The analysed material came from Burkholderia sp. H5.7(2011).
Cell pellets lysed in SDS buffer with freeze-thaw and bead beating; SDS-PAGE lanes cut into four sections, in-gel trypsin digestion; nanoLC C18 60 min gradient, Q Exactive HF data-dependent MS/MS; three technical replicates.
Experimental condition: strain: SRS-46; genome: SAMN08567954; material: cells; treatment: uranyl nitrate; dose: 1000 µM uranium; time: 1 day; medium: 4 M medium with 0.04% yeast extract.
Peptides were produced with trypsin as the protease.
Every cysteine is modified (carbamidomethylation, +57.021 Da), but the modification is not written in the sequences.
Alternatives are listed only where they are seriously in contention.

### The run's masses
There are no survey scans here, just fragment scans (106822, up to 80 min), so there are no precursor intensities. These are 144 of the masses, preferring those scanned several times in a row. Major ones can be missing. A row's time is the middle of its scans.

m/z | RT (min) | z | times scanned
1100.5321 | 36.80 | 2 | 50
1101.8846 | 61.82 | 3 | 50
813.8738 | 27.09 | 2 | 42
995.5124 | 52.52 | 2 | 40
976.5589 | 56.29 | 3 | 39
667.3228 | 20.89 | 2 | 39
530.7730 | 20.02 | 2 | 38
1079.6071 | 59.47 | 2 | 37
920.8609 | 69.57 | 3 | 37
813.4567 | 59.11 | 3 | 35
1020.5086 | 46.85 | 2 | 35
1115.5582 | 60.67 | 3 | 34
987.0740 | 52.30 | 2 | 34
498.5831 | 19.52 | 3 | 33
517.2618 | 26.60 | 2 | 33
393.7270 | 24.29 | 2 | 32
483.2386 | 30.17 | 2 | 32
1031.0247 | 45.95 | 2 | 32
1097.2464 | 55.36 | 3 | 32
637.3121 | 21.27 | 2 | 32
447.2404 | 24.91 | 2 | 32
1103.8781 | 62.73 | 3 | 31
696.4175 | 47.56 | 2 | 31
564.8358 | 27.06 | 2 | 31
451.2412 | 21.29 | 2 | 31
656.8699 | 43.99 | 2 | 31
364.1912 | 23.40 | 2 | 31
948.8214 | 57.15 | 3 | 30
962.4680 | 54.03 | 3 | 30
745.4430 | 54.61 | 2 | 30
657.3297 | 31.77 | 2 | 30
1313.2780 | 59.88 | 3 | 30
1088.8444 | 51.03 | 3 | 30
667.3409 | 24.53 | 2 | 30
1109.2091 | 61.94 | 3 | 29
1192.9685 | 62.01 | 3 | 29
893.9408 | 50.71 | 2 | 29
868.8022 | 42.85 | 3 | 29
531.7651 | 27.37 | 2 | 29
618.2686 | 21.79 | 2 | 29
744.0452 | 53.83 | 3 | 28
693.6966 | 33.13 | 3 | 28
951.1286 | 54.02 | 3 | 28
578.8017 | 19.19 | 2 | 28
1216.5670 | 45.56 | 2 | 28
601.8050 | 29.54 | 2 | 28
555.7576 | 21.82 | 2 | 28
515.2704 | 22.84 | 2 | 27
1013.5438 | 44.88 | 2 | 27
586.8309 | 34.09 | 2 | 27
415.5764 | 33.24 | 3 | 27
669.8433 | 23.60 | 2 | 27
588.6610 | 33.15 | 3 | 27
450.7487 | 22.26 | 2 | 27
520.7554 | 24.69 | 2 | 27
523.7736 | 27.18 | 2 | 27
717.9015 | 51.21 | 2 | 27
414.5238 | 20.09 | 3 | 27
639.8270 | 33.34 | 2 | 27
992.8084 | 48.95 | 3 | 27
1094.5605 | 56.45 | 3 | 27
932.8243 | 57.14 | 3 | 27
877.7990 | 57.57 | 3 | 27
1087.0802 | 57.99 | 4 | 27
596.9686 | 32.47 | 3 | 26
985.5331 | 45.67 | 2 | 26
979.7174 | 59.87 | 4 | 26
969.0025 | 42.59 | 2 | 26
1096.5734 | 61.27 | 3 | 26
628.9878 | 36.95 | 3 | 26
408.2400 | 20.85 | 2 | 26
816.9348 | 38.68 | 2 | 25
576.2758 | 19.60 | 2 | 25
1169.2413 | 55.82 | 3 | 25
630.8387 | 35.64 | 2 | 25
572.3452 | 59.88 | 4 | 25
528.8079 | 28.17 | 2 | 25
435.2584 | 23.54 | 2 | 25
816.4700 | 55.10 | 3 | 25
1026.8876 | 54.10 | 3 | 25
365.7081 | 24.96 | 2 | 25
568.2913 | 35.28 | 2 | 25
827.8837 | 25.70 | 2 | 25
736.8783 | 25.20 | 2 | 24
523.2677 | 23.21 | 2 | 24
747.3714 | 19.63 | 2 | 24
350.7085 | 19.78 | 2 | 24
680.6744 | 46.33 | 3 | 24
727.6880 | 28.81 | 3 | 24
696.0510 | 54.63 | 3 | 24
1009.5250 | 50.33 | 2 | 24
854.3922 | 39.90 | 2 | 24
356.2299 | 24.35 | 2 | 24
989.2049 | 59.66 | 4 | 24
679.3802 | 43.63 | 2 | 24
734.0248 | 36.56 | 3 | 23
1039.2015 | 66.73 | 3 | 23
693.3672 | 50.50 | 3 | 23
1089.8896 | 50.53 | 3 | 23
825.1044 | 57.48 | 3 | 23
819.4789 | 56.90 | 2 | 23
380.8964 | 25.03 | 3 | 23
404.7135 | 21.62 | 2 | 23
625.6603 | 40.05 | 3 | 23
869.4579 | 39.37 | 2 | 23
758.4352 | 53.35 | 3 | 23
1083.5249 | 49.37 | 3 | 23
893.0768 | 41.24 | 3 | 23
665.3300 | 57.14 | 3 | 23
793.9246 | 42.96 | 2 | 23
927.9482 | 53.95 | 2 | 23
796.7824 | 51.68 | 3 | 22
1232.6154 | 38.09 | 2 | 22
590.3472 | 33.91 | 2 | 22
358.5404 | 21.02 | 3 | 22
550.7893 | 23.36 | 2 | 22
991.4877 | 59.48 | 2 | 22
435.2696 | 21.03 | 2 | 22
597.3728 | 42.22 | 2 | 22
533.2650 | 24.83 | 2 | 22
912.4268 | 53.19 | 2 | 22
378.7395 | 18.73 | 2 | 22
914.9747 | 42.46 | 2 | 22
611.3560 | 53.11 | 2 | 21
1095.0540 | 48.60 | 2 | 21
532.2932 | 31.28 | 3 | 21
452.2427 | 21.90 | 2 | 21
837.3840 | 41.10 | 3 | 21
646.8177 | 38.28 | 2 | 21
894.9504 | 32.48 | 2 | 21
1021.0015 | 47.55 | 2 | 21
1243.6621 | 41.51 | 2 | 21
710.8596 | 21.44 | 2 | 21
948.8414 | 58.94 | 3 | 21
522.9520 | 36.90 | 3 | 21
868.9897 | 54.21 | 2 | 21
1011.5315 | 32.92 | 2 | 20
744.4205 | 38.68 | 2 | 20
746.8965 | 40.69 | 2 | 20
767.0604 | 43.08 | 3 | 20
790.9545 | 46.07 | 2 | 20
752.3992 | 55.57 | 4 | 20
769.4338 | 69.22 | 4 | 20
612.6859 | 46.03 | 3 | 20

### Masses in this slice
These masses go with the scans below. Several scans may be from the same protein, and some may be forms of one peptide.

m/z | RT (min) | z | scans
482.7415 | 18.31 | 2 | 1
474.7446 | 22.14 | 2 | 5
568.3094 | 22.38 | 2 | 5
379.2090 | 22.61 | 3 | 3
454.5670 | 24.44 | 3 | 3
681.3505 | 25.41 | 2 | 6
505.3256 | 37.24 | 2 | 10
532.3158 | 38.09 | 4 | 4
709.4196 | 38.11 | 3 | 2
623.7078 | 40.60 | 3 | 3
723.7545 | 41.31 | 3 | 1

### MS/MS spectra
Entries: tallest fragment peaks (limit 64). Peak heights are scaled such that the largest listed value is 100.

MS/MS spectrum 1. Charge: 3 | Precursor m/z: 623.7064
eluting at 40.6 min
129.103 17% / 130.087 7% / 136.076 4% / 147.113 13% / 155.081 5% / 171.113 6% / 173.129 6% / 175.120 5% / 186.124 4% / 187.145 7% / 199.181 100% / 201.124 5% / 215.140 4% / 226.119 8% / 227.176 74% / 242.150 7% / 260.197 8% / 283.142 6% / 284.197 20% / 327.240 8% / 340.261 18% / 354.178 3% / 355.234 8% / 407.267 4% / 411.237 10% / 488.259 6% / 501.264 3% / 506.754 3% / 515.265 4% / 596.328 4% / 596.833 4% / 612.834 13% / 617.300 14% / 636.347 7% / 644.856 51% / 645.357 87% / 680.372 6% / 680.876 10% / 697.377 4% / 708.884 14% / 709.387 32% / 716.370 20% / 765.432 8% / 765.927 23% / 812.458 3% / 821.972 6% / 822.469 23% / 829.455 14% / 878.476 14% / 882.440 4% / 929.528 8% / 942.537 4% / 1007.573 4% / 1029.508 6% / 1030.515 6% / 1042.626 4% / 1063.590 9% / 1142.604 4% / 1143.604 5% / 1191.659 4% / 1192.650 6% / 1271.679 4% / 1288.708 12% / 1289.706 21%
Assignment: LILLGAPGAGKGTQANFIK (prob. 99%)
Source protein: Adenylate kinase (adk, A0AA88Z8J3, Burkholderia cepacia)
Assignments: [(129.103, "y_1-H2O"), (130.087, "y_1-NH3"), (147.113, "y_1"), (155.081, "int PG"), (171.113, "int LG"), (186.124, "int GK"), (199.181, "a_2"), (226.119, "int GAP"), (227.176, "b_2"), (242.150, "int LGA"), (260.197, "y_2"), (283.142, "int GAPG"), (284.197, "int LLG"), (340.261, "b_3"), (355.234, "int LLGA"), (407.267, "y_3"), (411.237, "y_7^2"), (596.328, "y_12^2"), (596.833, "y_12^2 M+1"), (636.347, "y_13-NH3^2"), (644.856, "y_13^2"), (680.372, "y_14^2"), (708.884, "y_15^2"), (765.432, "y_16^2"), (821.972, "y_17^2"), (878.476, "y_8"), (1063.590, "y_10"), (1191.659, "y_12"), (1271.679, "y_13-NH3"), (1288.708, "y_13")]

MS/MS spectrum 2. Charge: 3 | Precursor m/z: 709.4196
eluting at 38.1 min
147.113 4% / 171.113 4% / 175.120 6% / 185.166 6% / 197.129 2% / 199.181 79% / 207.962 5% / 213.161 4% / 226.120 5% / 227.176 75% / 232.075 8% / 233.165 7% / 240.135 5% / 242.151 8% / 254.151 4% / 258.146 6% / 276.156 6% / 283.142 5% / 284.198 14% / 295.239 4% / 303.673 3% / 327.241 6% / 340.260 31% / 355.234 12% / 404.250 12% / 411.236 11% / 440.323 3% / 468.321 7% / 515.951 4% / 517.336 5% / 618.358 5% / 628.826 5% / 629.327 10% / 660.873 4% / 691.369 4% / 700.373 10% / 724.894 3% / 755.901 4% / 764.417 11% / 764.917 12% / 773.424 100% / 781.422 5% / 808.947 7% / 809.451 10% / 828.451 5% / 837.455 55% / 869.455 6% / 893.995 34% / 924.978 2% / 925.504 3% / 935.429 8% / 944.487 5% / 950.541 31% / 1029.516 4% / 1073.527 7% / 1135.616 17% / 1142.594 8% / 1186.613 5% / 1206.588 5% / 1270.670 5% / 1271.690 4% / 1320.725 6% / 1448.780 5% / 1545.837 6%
Relative to scan 1, this peptide measures about 257.14 Da heavier. Shared peaks include scan 1's b_2, b_3 and y_1. Shifted by that mass, divided by the ion's charge: that scan's y_2 to 517.336 (y_4 here), y_8 to 1135.616 (y_10 here), y_10 to 1320.725 (y_12 here), y_12 to 1448.780 (y_14 here), y_12^2 to 724.894 (y_14^2 here).
Assignment: LILLGAPGAGKGTQANFIKEK (prob. 99%)
Source protein: Adenylate kinase (adk, A0AA88Z8J3, Burkholderia cepacia)
Assignments: [(147.113, "y_1"), (171.113, "int LG"), (199.181, "a_2"), (226.120, "int GAP"), (227.176, "b_2"), (242.151, "int LGA"), (258.146, "y_2-H2O"), (276.156, "y_2"), (283.142, "int GAPG"), (284.198, "int LLG"), (340.260, "b_3"), (355.234, "int LLGA"), (404.250, "y_3"), (411.236, "int PGAGK"), (517.336, "y_4"), (660.873, "y_12^2"), (724.894, "y_14^2"), (764.417, "y_15-H2O^2"), (764.917, "y_15-NH3^2"), (773.424, "y_15^2"), (808.947, "y_16^2"), (809.451, "y_16^2 M+1"), (828.451, "y_17-H2O^2"), (837.455, "y_17^2"), (893.995, "y_18^2"), (950.541, "y_19^2"), (1135.616, "y_10"), (1320.725, "y_12"), (1448.780, "y_14"), (1545.837, "y_15")]

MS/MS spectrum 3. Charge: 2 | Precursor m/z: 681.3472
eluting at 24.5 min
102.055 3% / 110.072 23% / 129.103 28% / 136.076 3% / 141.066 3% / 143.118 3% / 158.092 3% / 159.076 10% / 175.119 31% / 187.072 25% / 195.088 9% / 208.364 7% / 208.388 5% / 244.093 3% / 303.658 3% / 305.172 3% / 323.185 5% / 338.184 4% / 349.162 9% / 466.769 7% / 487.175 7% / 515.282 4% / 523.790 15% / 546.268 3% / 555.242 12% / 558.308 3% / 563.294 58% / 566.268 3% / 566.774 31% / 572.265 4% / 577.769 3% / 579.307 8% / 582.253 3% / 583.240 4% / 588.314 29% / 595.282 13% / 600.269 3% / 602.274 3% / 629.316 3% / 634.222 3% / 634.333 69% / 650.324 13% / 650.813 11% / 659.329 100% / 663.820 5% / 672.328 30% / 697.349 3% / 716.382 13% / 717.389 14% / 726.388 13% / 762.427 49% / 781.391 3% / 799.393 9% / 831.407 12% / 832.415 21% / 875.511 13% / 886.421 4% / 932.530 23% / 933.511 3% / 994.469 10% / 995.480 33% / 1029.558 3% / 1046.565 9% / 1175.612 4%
Assignment: GEENGLKAPQYR (prob. 99%)
Source protein: Adenylate kinase (adk, A0AA88Z8J3, Burkholderia cepacia)
Assignments: [(102.055, "imm E"), (136.076, "imm Y"), (158.092, "y_1-NH3"), (159.076, "a_2"), (175.119, "y_1"), (187.072, "b_2"), (244.093, "int EN"), (338.184, "y_2"), (466.769, "y_8^2"), (487.175, "b_5"), (515.282, "y_9-NH3^2"), (523.790, "y_9^2"), (546.268, "y_4-NH3"), (563.294, "y_4"), (572.265, "a_6"), (579.307, "y_10-H2O^2"), (582.253, "b_6-H2O"), (583.240, "b_6-NH3"), (588.314, "y_10^2"), (600.269, "b_6"), (634.333, "y_5"), (672.328, "parent-H2O^2"), (762.427, "y_6"), (781.391, "b_8-H2O"), (799.393, "b_8"), (875.511, "y_7"), (932.530, "y_8"), (1029.558, "y_9-NH3"), (1046.565, "y_9"), (1175.612, "y_10")]

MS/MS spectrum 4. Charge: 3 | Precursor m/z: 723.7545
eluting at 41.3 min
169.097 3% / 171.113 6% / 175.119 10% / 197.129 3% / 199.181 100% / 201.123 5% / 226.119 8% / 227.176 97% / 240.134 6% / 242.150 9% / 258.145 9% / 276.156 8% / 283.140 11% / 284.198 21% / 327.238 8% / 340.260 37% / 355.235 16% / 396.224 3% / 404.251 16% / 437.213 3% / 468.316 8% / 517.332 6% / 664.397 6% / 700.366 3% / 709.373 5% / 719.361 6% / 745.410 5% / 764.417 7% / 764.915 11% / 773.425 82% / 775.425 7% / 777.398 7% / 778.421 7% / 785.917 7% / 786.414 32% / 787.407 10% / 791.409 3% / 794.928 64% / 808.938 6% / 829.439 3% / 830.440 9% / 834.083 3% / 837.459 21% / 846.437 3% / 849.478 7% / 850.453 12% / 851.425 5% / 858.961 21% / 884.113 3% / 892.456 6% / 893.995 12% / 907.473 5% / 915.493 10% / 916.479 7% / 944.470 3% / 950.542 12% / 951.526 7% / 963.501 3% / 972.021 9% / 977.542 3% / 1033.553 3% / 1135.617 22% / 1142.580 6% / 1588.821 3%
Compared with scan 2, this peptide measures about 43.00 Da heavier. Recurring here: scan 2's b_2, b_3, y_2, y_3, y_4 and y_10. Shifted by that mass, divided by the ion's charge: scan 2's y_15 to 1588.821, y_15^2 to 794.928, y_16^2 to 830.440, y_17^2 to 858.961, y_18^2 to 915.493.
Assignment: LILLGAPGAGK(+43.01)GTQANFIKEK (prob. 80%)
Source protein: Adenylate kinase (adk, A0AA88Z8J3, Burkholderia cepacia), if the peptide is right
Assignments: [(169.097, "int AP"), (171.113, "int LG"), (199.181, "a_2"), (226.119, "int GAP"), (227.176, "b_2"), (242.150, "int LGA"), (258.145, "y_2-H2O"), (276.156, "y_2"), (283.140, "int GAPG"), (284.198, "int LLG"), (340.260, "b_3"), (355.235, "int LLGA"), (404.251, "y_3"), (517.332, "y_4"), (664.397, "y_5"), (709.373, "y_13-NH3^2"), (785.917, "y_15-H2O^2"), (786.414, "y_15-NH3^2"), (794.928, "y_15^2"), (830.440, "y_16^2"), (849.478, "y_7"), (850.453, "y_17-NH3^2"), (858.961, "y_17^2"), (915.493, "y_18^2"), (972.021, "y_19^2"), (977.542, "y_8"), (1135.617, "y_10"), (1588.821, "y_15")]

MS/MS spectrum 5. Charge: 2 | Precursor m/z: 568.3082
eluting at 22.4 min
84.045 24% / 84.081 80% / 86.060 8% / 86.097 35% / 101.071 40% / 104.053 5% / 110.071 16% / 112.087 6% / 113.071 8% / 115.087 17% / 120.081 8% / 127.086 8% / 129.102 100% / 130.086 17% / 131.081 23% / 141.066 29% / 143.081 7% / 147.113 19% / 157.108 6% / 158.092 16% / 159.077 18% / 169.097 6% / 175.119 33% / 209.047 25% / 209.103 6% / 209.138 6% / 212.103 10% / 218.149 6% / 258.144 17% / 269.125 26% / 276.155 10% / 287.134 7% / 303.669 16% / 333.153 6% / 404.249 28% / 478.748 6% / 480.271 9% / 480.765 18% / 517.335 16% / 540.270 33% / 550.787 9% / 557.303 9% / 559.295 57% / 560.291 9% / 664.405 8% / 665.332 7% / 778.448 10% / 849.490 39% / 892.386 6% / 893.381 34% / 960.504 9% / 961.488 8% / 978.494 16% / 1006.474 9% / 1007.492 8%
Relative to scan 2, the neutral mass is about 990.64 Da lighter. The peaks in common include that scan's y_1, y_2, y_3 and y_4.
Assignment: GTQANFIKEK (prob. 99%)
Source protein: Adenylate kinase (adk, A0AA88Z8J3, Burkholderia cepacia)
Assignments: [(84.045, "imm E-H2O"), (84.081, "imm K-NH3"), (86.097, "imm L/I"), (101.071, "imm Q"), (120.081, "imm F"), (129.102, "y_1-H2O"), (130.086, "y_1-NH3"), (131.081, "a_2"), (141.066, "b_2-H2O"), (147.113, "y_1"), (159.077, "b_2"), (258.144, "y_2-H2O"), (269.125, "b_3-H2O"), (276.155, "y_2"), (287.134, "b_3"), (333.153, "int ANF"), (404.249, "y_3"), (480.271, "y_8-H2O^2"), (480.765, "y_8-NH3^2"), (517.335, "y_4"), (559.295, "parent-H2O^2"), (664.405, "y_5"), (778.448, "y_6"), (849.490, "y_7"), (960.504, "y_8-NH3")]

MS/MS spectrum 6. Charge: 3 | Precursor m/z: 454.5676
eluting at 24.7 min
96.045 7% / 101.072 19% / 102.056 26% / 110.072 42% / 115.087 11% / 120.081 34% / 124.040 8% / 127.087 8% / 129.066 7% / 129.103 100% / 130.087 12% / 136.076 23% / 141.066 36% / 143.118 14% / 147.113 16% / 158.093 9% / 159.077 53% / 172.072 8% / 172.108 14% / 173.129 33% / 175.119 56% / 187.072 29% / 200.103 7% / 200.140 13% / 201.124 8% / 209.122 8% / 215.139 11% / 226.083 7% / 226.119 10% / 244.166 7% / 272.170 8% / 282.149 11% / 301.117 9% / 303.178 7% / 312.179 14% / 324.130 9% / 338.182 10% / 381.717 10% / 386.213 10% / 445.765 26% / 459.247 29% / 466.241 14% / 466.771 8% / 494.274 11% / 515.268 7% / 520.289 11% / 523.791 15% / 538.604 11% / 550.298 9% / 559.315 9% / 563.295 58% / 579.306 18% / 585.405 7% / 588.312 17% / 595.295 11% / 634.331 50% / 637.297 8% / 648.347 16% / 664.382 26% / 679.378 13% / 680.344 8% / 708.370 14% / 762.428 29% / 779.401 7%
The same neutral mass as scan 3, at another charge and at about the same time. Shared peaks include scan 3's y_1, y_2, y_4, y_5, y_6, y_8^2, y_9^2 and y_10^2.
Assignment: GEENGLKAPQYR (prob. 99%)
Source protein: Adenylate kinase (adk, A0AA88Z8J3, Burkholderia cepacia)
Assignments: [(101.072, "imm Q"), (102.056, "imm E"), (136.076, "imm Y"), (158.093, "y_1-NH3"), (159.077, "a_2"), (175.119, "y_1"), (187.072, "b_2"), (282.149, "y_4^2"), (301.117, "int ENG"), (338.182, "y_2"), (381.717, "y_6^2"), (466.241, "y_3"), (466.771, "y_8^2"), (523.791, "y_9^2"), (563.295, "y_4"), (579.306, "y_10-H2O^2"), (588.312, "y_10^2"), (634.331, "y_5"), (762.428, "y_6")]

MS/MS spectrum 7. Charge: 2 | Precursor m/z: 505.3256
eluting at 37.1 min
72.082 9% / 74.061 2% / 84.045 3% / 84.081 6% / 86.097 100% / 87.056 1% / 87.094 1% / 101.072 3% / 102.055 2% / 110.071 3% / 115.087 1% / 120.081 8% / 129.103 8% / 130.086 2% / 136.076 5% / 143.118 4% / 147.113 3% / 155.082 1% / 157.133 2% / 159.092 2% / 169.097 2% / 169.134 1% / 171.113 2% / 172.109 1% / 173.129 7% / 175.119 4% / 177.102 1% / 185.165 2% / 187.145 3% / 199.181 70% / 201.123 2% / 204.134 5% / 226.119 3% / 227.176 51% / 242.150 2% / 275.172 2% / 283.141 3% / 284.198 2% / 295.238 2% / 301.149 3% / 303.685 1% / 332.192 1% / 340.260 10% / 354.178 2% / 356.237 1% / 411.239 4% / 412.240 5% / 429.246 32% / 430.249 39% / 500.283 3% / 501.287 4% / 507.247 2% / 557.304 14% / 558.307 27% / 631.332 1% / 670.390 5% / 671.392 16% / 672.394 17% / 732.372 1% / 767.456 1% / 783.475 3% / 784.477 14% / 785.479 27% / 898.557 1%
Relative to scan 1, this peptide measures about 859.46 Da lighter. The peaks in common include scan 1's b_2, b_3 and y_1. Shifted by that mass: that scan's y_10 to 204.134 (y_2 here), y_12 to 332.192 (y_4 here), y_13 to 429.246 (y_5 here).
Assignment: LILLGAPGAGK (prob. 99%)
Source protein: Adenylate kinase (adk, A0AA88Z8J3, Burkholderia cepacia)
Assignments: [(84.081, "imm K-NH3"), (86.097, "imm L/I"), (129.103, "y_1-H2O"), (130.086, "y_1-NH3"), (143.118, "int LG-CO"), (147.113, "y_1"), (155.082, "int PG"), (169.097, "int AP"), (171.113, "int LG"), (199.181, "a_2"), (204.134, "y_2"), (226.119, "int GAP"), (227.176, "b_2"), (242.150, "int LGA"), (275.172, "y_3"), (283.141, "int GAPG"), (284.198, "int LLG"), (332.192, "y_4"), (340.260, "b_3"), (429.246, "y_5"), (500.283, "y_6"), (557.304, "y_7"), (670.390, "y_8"), (783.475, "y_9")]

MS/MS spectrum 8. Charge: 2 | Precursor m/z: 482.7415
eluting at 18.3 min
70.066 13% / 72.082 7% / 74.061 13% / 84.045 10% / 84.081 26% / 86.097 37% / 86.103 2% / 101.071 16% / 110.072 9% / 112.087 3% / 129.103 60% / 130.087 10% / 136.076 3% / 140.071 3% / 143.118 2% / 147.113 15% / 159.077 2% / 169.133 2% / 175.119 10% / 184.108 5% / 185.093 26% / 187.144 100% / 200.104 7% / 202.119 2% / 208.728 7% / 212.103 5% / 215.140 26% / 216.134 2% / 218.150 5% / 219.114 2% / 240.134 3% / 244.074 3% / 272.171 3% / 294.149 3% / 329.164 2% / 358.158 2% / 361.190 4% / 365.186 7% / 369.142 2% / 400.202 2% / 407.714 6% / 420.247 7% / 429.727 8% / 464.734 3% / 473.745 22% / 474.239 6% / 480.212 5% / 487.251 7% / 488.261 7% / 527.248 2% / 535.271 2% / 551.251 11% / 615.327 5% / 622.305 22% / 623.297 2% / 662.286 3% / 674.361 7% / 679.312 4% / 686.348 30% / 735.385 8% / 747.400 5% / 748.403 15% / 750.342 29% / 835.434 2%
Assignment: TIAQADAM(+15.99)K (prob. 99%)
Source protein: Adenylate kinase (adk, A0AA88Z8J3, Burkholderia cepacia)
Assignments: [(74.061, "a_1"), (84.045, "imm Q-NH3"), (84.081, "imm K-NH3"), (86.097, "imm L/I"), (101.071, "imm Q"), (129.103, "y_1-H2O"), (130.087, "y_1-NH3"), (147.113, "y_1"), (187.144, "a_2"), (200.104, "int AQ"), (215.140, "b_2"), (294.149, "y_2"), (365.186, "y_3"), (480.212, "y_4"), (487.251, "y_5-CH4SO"), (551.251, "y_5"), (662.286, "y_6-NH3"), (679.312, "y_6"), (686.348, "y_7-CH4SO"), (750.342, "y_7")]

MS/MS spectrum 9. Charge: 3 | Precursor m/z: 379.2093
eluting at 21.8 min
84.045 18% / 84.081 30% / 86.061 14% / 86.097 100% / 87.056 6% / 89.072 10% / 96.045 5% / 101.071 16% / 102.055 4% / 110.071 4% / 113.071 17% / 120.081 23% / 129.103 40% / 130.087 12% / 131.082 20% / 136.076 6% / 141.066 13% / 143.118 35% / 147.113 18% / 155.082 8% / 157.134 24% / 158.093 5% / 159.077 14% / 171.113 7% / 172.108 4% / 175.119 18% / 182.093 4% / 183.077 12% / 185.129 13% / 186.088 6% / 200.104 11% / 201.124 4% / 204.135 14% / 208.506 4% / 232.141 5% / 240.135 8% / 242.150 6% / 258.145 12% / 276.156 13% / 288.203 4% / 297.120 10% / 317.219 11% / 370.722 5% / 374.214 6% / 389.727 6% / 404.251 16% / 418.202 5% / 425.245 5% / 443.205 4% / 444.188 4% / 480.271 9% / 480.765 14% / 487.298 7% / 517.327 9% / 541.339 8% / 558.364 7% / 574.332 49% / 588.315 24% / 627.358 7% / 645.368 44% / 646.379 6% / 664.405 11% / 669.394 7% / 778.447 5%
The same neutral mass as scan 5, in a different charge state. Shared peaks include that scan's b_2, y_1, y_2, y_3, y_5 and y_6.
Assignment: GTQANFIKEK (prob. 99%)
Source protein: Adenylate kinase (adk, A0AA88Z8J3, Burkholderia cepacia)
Assignments: [(84.045, "imm E-H2O"), (84.081, "imm K-NH3"), (86.097, "imm L/I"), (87.056, "imm N"), (101.071, "imm Q"), (102.055, "imm E"), (120.081, "imm F"), (129.103, "y_1-H2O"), (130.087, "y_1-NH3"), (131.082, "a_2"), (141.066, "b_2-H2O"), (147.113, "y_1"), (159.077, "b_2"), (258.145, "y_2-H2O"), (276.156, "y_2"), (389.727, "y_6^2"), (404.251, "y_3"), (425.245, "y_7^2"), (480.271, "y_8-H2O^2"), (480.765, "y_8-NH3^2"), (664.405, "y_5"), (778.447, "y_6")]

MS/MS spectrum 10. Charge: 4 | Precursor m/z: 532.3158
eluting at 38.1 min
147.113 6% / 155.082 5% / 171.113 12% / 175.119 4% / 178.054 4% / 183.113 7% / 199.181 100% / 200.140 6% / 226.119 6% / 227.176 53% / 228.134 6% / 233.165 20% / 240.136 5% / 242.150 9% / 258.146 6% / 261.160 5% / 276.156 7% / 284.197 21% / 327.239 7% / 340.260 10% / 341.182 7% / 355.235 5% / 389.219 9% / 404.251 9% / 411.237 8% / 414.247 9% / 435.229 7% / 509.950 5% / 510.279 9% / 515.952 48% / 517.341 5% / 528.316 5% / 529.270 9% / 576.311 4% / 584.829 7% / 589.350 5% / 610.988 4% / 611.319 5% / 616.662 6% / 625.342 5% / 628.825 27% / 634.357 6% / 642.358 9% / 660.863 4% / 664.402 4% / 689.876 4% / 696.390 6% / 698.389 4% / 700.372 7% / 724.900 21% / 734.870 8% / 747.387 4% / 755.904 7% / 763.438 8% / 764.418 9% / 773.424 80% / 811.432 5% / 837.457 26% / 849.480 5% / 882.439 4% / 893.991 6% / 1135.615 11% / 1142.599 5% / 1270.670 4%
Same neutral mass as scan 2, in a different charge state and at about the same time. Recurring here: that scan's y_3, y_4, y_10, y_12^2, y_14^2, y_15^2, y_17^2 and y_18^2.
Assignment: LILLGAPGAGKGTQANFIKEK (prob. 99%)
Source protein: Adenylate kinase (adk, A0AA88Z8J3, Burkholderia cepacia)
Assignments: [(147.113, "y_1"), (155.082, "int PG"), (171.113, "int LG"), (199.181, "a_2"), (226.119, "int GAP"), (227.176, "b_2"), (233.165, "int FI-CO"), (242.150, "int LGA"), (258.146, "y_2-H2O"), (261.160, "int FI"), (276.156, "y_2"), (284.197, "int LLG"), (340.260, "b_3"), (355.235, "int LLGA"), (404.251, "y_3"), (411.237, "int PGAGK"), (515.952, "y_15^3"), (517.341, "y_4"), (660.863, "y_12^2"), (664.402, "y_5"), (696.390, "y_13^2"), (724.900, "y_14^2"), (764.418, "y_15-H2O^2"), (773.424, "y_15^2"), (837.457, "y_17^2"), (849.480, "y_7"), (893.991, "y_18^2"), (1135.615, "y_10")]

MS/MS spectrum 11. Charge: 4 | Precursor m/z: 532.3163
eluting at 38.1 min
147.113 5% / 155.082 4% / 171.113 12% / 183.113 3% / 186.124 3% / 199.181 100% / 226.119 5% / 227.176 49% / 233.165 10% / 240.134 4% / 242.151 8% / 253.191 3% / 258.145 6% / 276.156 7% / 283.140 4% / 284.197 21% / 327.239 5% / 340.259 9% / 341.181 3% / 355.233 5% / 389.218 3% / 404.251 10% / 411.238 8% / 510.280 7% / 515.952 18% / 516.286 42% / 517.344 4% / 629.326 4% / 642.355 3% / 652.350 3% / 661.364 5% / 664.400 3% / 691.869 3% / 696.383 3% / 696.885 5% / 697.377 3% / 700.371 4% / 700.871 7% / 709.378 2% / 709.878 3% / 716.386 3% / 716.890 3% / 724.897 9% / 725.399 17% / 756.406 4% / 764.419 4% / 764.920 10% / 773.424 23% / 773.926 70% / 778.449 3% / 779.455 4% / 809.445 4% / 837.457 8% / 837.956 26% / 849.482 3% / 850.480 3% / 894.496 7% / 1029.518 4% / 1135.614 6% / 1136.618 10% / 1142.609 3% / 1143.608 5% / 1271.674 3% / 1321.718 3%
Same neutral mass as scan 2, in a different charge state and at about the same time. Recurring here: scan 2's b_3, y_1, y_2, y_3, y_10, y_14^2, y_15^2 and y_17^2.
Assignment: LILLGAPGAGKGTQANFIKEK (prob. 99%)
Source protein: Adenylate kinase (adk, A0AA88Z8J3, Burkholderia cepacia)
Assignments: [(147.113, "y_1"), (155.082, "int PG"), (171.113, "int LG"), (186.124, "int GK"), (199.181, "a_2"), (226.119, "int GAP"), (227.176, "b_2"), (242.151, "int LGA"), (258.145, "y_2-H2O"), (276.156, "y_2"), (283.140, "int GAPG"), (284.197, "int LLG"), (340.259, "b_3"), (355.233, "int LLGA"), (404.251, "y_3"), (411.238, "int PGAGK"), (515.952, "y_15^3"), (652.350, "y_12-NH3^2"), (664.400, "y_5"), (696.383, "y_13^2"), (696.885, "y_13^2 M+1"), (716.386, "y_14-NH3^2"), (716.890, "y_14-NH3^2 M+1"), (724.897, "y_14^2"), (764.419, "y_15-H2O^2"), (773.424, "y_15^2"), (778.449, "y_6"), (837.457, "y_17^2"), (849.482, "y_7"), (850.480, "y_7 M+1"), (1135.614, "y_10")]

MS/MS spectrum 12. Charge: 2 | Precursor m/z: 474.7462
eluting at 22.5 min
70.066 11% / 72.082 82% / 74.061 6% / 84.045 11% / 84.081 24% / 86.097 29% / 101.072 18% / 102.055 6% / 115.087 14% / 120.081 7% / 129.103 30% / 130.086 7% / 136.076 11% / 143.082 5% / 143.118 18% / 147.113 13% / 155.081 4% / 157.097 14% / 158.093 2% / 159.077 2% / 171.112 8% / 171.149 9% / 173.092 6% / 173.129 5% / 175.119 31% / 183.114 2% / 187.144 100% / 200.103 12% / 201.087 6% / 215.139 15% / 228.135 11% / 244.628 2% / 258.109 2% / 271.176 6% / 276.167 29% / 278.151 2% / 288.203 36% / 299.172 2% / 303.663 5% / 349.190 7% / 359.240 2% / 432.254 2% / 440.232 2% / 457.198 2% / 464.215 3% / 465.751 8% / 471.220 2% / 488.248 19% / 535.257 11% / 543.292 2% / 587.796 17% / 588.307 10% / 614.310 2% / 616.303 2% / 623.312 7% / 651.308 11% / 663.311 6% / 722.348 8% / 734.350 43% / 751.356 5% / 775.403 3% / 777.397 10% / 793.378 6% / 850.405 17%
Against scan 8, this peptide measures about 15.99 Da lighter. Shared peaks include scan 8's b_2 and y_1. Moved by the same mass: that scan's y_2 to 278.151, y_3 to 349.190, y_4 to 464.215, y_5 to 535.257, y_6 to 663.311.
Assignment: TIAQADAMK (prob. 99%)
Source protein: Adenylate kinase (adk, A0AA88Z8J3, Burkholderia cepacia)
Assignments: [(74.061, "a_1"), (84.045, "imm Q-NH3"), (84.081, "imm K-NH3"), (86.097, "imm L/I"), (101.072, "imm Q"), (129.103, "y_1-H2O"), (130.086, "y_1-NH3"), (147.113, "y_1"), (187.144, "a_2"), (215.139, "b_2"), (258.109, "int ADA"), (278.151, "y_2"), (349.190, "y_3"), (464.215, "y_4"), (535.257, "y_5"), (663.311, "y_6"), (734.350, "y_7")]

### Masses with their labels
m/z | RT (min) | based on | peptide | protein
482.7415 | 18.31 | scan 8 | TIAQADAM(+15.99)K | adk
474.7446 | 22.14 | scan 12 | TIAQADAMK | adk
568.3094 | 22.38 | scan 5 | GTQANFIKEK | adk
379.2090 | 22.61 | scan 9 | GTQANFIKEK | adk
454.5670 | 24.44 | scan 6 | GEENGLKAPQYR | adk
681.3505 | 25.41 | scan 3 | GEENGLKAPQYR | adk
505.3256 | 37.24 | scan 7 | LILLGAPGAGK | adk
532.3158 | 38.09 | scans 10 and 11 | LILLGAPGAGKGTQANFIKEK | adk
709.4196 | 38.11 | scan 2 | LILLGAPGAGKGTQANFIKEK | adk
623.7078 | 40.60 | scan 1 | LILLGAPGAGKGTQANFIK | adk
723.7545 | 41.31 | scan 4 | LILLGAPGAGK(+43.01)GTQANFIKEK (uncertain) | adk, if the peptide is right

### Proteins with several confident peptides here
- Scans 1, 2, 3, 5, 6, 7, 8, 9, 10, 11 and 12: 6 peptides of Adenylate kinase (adk, A0AA88Z8J3, Burkholderia cepacia). These scans cover residues 3-23, 89-97 and 189-200 of its 220 residues. Scan 4 may belong here too.